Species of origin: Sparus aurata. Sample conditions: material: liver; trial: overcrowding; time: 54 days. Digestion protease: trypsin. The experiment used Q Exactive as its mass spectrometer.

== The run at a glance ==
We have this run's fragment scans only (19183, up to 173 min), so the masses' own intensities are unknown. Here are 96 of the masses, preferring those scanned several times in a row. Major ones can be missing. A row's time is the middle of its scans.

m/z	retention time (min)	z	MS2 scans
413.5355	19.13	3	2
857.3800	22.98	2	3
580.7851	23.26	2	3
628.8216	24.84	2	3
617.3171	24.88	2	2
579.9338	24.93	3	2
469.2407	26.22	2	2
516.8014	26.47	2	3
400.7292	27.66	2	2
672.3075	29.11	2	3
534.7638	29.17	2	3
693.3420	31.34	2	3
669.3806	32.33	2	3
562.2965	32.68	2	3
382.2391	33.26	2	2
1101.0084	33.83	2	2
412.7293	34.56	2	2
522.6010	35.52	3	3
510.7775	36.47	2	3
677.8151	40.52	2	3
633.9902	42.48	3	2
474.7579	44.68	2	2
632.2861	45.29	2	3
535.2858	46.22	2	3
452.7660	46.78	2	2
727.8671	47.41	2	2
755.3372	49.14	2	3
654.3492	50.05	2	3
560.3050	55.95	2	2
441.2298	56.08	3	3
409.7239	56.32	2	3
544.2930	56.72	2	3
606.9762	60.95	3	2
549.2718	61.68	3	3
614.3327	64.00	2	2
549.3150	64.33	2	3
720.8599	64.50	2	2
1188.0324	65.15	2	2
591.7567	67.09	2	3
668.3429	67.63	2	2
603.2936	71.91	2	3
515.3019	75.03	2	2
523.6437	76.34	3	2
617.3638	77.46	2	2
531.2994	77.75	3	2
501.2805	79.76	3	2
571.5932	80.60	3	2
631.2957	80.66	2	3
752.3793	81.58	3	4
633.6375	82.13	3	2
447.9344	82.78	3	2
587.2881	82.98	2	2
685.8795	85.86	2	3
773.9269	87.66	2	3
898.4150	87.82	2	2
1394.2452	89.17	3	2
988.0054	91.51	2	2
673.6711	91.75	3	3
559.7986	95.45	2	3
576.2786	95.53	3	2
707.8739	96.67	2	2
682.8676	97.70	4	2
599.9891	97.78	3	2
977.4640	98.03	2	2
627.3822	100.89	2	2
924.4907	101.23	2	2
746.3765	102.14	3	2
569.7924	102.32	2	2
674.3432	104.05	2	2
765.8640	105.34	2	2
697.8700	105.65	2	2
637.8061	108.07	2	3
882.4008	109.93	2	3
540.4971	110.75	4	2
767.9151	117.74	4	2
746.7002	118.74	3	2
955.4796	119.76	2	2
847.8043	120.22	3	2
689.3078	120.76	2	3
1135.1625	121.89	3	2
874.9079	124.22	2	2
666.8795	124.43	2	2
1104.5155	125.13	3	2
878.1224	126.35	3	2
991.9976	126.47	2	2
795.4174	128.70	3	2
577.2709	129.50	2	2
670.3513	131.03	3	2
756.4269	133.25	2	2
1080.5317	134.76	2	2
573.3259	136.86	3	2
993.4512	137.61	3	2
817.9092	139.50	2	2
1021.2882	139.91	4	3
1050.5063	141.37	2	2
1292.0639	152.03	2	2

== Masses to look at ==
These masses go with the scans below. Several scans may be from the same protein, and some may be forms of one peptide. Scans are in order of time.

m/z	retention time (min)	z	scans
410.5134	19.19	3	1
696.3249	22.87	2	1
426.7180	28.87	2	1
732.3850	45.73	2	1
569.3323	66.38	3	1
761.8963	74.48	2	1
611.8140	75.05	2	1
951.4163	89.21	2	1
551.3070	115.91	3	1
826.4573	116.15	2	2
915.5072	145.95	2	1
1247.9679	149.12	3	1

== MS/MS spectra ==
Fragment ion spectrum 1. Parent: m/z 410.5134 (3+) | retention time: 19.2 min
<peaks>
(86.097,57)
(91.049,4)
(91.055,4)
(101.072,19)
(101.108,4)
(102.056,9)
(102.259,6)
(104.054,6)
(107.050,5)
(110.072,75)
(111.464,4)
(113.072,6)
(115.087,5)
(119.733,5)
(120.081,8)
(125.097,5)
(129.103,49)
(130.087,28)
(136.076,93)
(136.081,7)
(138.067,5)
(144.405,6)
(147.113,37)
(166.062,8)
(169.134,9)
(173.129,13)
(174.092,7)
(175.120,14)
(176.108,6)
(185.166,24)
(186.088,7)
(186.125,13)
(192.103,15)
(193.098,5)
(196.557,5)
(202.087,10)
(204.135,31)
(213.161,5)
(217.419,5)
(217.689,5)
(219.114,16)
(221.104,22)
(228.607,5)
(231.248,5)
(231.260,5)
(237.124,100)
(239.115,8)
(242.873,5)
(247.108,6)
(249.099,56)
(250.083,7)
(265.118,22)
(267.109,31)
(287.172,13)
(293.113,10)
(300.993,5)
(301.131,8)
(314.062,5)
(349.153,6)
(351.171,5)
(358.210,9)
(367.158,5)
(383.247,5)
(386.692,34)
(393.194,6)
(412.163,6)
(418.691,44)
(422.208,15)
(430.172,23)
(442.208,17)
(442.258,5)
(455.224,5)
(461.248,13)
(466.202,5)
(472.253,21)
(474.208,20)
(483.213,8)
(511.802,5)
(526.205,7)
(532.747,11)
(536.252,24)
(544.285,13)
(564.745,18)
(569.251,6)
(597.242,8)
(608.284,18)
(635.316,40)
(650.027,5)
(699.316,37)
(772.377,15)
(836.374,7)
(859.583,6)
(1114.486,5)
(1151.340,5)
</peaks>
Interpretation: TYEHYNAM[Oxidation]GK
Match confidence: 99%
Protein: NADPH--cytochrome P450 reductase (POR, A0A671WZZ0)
Marked peaks:
237.124  a2
136.076  immonium Y
110.072  immonium H
129.103  y1-H2O
418.691  y7++
635.316  y6-CH4SO
147.113  y1
699.316  y6
386.692  y7-CH4SO++
204.135  y2
130.087  y1-NH3
536.252  y5
430.172  YEH internal
265.118  b2
472.253  y5-CH4SO
474.208  y8-H2O++
564.745  y9++
772.377  y7-CH4SO
422.208  y4
287.172  y3-CH4SO
186.125  y2-H2O
532.747  y9-CH4SO++
358.210  y4-CH4SO
102.056  immonium E
483.213  y8++
836.374  y7
247.108  b2-H2O
412.163  YEH-H2O internal
349.153  YNA internal
104.054  immonium M
351.171  y3
101.108  immonium K

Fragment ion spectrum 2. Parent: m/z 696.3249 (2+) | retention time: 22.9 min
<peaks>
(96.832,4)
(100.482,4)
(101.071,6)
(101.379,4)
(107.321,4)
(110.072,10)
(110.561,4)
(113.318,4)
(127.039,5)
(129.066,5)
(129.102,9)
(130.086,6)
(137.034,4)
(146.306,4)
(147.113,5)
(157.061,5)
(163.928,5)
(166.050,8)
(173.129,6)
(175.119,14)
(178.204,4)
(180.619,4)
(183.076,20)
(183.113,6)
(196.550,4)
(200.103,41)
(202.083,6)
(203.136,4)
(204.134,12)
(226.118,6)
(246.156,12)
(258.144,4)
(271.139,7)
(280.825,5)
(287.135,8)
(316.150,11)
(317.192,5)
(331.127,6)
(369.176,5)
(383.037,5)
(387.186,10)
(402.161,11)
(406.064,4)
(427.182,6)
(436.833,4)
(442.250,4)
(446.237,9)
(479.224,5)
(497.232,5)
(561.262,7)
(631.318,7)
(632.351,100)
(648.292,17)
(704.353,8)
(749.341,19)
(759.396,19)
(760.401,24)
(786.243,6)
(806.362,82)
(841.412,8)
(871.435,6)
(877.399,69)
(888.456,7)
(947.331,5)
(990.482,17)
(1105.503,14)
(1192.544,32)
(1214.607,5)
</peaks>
Interpretation: AQSDLAGTSDEAAR
Match confidence: 99%
Protein: ATP synthase F(1) complex subunit delta, mitochondrial (ATP5D, A0A0F6MX51)
Marked peaks:
806.362  y8
877.399  y9
200.103  b2
1192.544  y12
183.076  b2-NH3
749.341  y7
648.292  y6
990.482  y10
1105.503  y11
175.119  y1
246.156  y2
316.150  SDL internal
402.161  b4
387.186  SDLA internal
446.237  y4
287.135  b3
561.262  y5
101.071  immonium Q
331.127  QSD internal
129.066  AG internal
317.192  y3
497.232  b5-H2O

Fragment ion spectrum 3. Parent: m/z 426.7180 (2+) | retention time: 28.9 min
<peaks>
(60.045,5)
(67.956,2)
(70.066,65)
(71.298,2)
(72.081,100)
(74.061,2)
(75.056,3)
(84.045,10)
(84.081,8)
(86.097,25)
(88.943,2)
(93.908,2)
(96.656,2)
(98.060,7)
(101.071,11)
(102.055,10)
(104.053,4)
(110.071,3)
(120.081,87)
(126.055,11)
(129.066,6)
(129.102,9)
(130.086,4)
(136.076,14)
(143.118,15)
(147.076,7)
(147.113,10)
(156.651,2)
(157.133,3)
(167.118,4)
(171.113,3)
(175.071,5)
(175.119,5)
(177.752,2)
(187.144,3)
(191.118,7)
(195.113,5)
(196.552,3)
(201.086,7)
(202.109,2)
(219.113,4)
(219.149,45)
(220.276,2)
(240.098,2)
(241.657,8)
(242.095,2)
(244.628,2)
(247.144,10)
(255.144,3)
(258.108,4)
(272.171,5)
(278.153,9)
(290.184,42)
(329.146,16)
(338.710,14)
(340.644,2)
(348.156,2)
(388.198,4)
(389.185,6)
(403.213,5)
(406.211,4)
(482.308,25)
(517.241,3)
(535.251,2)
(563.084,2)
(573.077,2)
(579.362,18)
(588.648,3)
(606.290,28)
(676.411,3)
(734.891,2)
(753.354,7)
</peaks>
Interpretation: VFAEQMK
Match confidence: 99%
Protein: Aldehyde dehydrogenase 1 family member L1 (ALDH1L1, A0A671UEE5)
Marked peaks:
72.081  immonium V
120.081  immonium F
219.149  a2
290.184  a3
606.290  y5
329.146  AEQ internal
101.071  immonium Q
102.055  immonium E
247.144  b2
147.113  y1
84.045  immonium E-H2O
129.102  y1-H2O
278.153  y2
84.081  immonium K-NH3
201.086  AE internal
753.354  y6
191.118  FA-CO internal
389.185  y3-NH3
219.113  FA internal
130.086  y1-NH3
258.108  EQ internal
406.211  y3
104.053  immonium M
388.198  y3-H2O
517.241  y4-H2O
535.251  y4
348.156  FAE internal
240.098  EQ-H2O internal

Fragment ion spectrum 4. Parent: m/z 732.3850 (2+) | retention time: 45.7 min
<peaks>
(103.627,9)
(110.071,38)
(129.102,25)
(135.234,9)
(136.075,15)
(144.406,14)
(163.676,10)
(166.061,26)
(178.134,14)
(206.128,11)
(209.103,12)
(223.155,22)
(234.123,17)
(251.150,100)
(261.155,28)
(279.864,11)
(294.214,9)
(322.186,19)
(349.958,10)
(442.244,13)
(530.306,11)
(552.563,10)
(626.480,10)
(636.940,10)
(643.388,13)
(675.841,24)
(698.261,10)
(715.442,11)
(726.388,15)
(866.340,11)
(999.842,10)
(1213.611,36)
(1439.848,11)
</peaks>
Interpretation: LHAGTVFVNTYNK
Match confidence: 90%
Protein: Aldehyde dehydrogenase 1 family member L1 (ALDH1L1, A0A671UEE5)
Marked peaks:
251.150  b2
110.071  immonium H
1213.611  y11
261.155  y2
129.102  y1-H2O
675.841  y12++
223.155  a2
322.186  b3
726.388  b7
136.075  immonium Y
209.103  HA internal

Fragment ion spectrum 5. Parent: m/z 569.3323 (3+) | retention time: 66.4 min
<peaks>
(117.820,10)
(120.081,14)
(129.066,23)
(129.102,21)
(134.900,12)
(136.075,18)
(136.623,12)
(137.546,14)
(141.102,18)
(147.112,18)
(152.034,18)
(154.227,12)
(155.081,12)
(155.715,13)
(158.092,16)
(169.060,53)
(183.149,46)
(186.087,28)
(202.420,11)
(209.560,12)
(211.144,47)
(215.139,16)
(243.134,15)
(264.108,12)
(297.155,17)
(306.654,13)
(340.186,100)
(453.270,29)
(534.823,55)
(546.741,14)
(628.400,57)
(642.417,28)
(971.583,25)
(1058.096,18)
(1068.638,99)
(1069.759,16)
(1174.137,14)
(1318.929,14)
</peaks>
Interpretation: GQPLEIPGASKPGIITK
Match confidence: 90%
Protein: Aldehyde dehydrogenase 1 family member L1 (ALDH1L1, A0A671UEE5)
Marked peaks:
340.186  PLE internal
1068.638  y11
628.400  y6
534.823  y11++
169.060  b2-NH3
453.270  PLEI internal
186.087  b2
971.583  y10
129.102  y1-H2O
147.112  y1
158.092  a2

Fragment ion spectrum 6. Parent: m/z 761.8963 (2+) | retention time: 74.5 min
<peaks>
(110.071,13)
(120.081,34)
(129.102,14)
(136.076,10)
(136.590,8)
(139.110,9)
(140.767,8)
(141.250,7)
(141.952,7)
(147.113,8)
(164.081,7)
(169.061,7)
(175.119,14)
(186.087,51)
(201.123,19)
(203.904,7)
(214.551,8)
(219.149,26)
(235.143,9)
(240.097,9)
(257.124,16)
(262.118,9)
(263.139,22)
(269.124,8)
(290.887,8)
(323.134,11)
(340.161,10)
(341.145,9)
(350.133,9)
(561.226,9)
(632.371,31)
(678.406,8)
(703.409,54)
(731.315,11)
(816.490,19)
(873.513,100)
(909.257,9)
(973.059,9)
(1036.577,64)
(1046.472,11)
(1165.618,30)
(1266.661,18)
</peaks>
Interpretation: ANATEYGLASGVITR
Match confidence: 99%
Protein: Aldehyde dehydrogenase 1 family member L1 (ALDH1L1, A0A671UEE5)
Marked peaks:
873.513  y9
1036.577  y10
703.409  y7
186.087  b2
632.371  y6
1165.618  y11
816.490  y8
1266.661  y12
257.124  b3
175.119  y1
340.161  b4-H2O
136.076  immonium Y
240.097  b3-NH3
341.145  b4-NH3
350.133  EYG internal
169.061  b2-NH3

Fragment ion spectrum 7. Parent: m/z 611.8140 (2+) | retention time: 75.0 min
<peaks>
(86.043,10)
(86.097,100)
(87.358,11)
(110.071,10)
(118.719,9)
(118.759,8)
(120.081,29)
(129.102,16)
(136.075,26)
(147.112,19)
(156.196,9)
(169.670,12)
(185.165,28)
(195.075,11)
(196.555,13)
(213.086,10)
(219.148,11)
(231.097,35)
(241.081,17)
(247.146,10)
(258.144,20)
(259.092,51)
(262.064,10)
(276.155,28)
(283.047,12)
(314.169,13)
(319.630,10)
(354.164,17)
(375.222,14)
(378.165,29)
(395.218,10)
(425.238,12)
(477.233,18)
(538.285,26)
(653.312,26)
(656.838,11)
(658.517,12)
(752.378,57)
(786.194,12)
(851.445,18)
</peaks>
Interpretation: EELVVDYVEK
Match confidence: 99%
Protein: Aldehyde dehydrogenase 1 family member L1 (ALDH1L1, A0A671UEE5)
Marked peaks:
86.097  immonium L/I
752.378  y6
259.092  b2
231.097  a2
378.165  VDY internal
276.155  y2
538.285  y4
136.075  immonium Y
653.312  y5
258.144  y2-H2O
147.112  y1
477.233  VVDY internal
851.445  y7
354.164  b3-H2O
241.081  b2-H2O
129.102  y1-H2O
375.222  y3
314.169  VVD internal

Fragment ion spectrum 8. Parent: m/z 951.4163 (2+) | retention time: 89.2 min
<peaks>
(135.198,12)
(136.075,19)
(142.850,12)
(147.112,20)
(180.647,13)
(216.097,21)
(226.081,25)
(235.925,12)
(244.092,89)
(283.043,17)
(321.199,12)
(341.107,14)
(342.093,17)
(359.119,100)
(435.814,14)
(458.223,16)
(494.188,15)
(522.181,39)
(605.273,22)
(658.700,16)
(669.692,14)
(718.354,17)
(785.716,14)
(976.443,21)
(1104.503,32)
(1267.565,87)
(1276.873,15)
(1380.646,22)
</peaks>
Interpretation: NEDYIYQEELEEAEK
Match confidence: 99%
Protein: NADPH--cytochrome P450 reductase (POR, A0A671WZZ0)
Marked peaks:
359.119  b3
244.092  b2
1267.565  y10
522.181  b4
1104.503  y9
226.081  b2-H2O
1380.646  y11
605.273  y5
976.443  y8
216.097  a2
147.112  y1
136.075  immonium Y
718.354  y6
342.093  b3-NH3
458.223  y4-H2O
494.188  a4
341.107  b3-H2O

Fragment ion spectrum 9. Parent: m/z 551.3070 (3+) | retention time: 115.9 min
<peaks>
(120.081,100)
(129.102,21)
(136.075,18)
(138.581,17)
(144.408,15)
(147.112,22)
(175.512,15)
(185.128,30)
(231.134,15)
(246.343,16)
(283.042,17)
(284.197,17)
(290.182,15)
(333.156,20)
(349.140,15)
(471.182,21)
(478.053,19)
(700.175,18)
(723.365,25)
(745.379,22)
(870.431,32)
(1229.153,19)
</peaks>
Interpretation: IAVIGQSLFGQEVYK
Match confidence: 90%
Protein: Aldehyde dehydrogenase 1 family member L1 (ALDH1L1, A0A671UEE5)
Marked peaks:
120.081  immonium F
870.431  y7
185.128  b2
723.365  y6
147.112  y1
129.102  y1-H2O
333.156  FGQ internal
136.075  immonium Y
284.197  b3

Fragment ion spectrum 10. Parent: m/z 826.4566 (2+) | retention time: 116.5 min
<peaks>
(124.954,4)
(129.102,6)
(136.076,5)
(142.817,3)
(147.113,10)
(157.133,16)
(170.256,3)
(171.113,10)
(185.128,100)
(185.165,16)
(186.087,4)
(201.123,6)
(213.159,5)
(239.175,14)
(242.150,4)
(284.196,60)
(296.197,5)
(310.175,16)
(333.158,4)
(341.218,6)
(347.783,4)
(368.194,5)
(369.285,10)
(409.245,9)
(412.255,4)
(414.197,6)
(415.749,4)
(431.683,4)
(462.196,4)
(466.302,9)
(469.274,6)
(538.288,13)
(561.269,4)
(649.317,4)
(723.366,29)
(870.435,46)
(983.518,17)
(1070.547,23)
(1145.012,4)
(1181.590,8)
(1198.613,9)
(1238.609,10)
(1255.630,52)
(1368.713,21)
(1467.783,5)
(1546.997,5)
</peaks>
Same neutral mass as scan 9, in a different charge state. The peaks in common include that scan's b2, b3, y1, y6 and y7.
Interpretation: IAVIGQSLFGQEVYK
Match confidence: 99%
Protein: Aldehyde dehydrogenase 1 family member L1 (ALDH1L1, A0A671UEE5)
Marked peaks:
185.128  b2
284.196  b3
1255.630  y11
870.435  y7
723.366  y6
1070.547  y9
1368.713  y12
983.518  y8
185.165  VI-CO internal
310.175  y2
157.133  a2
538.288  y4
171.113  AV internal
1238.609  y11-NH3
147.113  y1
409.245  y3
1198.613  y10
1181.590  y10-NH3
414.197  GQEV internal
201.123  SL internal
129.102  y1-H2O
341.218  AVIG internal
136.076  immonium Y
1467.783  y13
213.159  VI internal
186.087  GQ internal
649.317  y5-NH3
462.196  FGQE internal
333.158  FGQ internal

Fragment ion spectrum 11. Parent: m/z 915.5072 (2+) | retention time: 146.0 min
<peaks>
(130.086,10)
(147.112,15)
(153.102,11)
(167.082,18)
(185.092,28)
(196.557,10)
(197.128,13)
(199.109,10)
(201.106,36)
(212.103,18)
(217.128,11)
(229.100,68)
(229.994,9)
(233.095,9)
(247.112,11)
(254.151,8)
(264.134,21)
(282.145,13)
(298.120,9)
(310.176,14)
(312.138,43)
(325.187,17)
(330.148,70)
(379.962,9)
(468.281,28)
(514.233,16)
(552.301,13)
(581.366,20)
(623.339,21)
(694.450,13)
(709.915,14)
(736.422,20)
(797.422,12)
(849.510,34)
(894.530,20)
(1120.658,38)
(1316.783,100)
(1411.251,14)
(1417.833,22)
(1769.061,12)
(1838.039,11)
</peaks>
Interpretation: PSPMTPVTAVILAEIYK
Match confidence: 99%
Protein: Aldehyde dehydrogenase 9 family, member A1a, tandem duplicate 1 (ALDH9A1, A0A671UY79)
Marked peaks:
1316.783  y12
330.148  PMT internal
229.100  PM internal
312.138  PMT-H2O internal
1120.658  y10
201.106  PM-CO internal
849.510  y7
468.281  PVTAV internal
185.092  b2
1417.833  y13
623.339  y5
264.134  b3-H2O
736.422  y6
581.366  PVTAVI internal
167.082  b2-H2O
514.233  b5
147.112  y1
310.176  y2
552.301  y4
282.145  b3
197.128  PV internal
130.086  y1-NH3
199.109  TP internal
233.095  MT internal
254.151  a3

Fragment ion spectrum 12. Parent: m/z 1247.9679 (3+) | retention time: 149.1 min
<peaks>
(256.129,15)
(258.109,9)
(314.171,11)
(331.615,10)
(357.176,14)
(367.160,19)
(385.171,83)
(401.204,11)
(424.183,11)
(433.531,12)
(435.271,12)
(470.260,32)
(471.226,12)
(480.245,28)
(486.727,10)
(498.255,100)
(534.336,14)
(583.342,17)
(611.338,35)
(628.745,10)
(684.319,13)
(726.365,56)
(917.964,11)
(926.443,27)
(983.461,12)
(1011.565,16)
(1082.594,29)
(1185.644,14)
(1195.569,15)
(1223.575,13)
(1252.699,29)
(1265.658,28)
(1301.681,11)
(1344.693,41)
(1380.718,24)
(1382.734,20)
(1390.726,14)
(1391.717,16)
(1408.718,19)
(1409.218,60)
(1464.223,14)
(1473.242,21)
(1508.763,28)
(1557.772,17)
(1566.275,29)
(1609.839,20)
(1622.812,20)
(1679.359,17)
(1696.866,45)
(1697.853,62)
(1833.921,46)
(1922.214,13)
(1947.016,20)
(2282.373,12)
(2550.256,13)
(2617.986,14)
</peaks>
Interpretation: unknown

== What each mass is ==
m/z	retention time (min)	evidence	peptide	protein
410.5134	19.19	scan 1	TYEHYNAM[Oxidation]GK	POR
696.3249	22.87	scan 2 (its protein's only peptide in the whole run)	AQSDLAGTSDEAAR	ATP5D (rests on one peptide)
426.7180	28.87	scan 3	VFAEQMK	ALDH1L1
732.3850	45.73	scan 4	LHAGTVFVNTYNK	ALDH1L1
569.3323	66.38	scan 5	GQPLEIPGASKPGIITK	ALDH1L1
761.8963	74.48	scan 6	ANATEYGLASGVITR	ALDH1L1
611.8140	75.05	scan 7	EELVVDYVEK	ALDH1L1
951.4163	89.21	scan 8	NEDYIYQEELEEAEK	POR
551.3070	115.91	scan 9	IAVIGQSLFGQEVYK	ALDH1L1
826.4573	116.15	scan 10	IAVIGQSLFGQEVYK	ALDH1L1
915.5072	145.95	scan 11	PSPMTPVTAVILAEIYK	ALDH9A1
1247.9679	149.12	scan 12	not assigned	-

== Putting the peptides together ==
- Scans 1 and 8: 2 peptides of NADPH--cytochrome P450 reductase (POR, A0A671WZZ0). These scans cover residues 180-189 and 572-586 of its 680 residues.
- Scans 3, 4, 5, 6, 7, 9 and 10: 6 peptides of Aldehyde dehydrogenase 1 family member L1 (ALDH1L1, A0A671UEE5). These scans cover residues 23-37, 278-294, 342-348, 450-459, 875-889 and 901-913 of its 950 residues.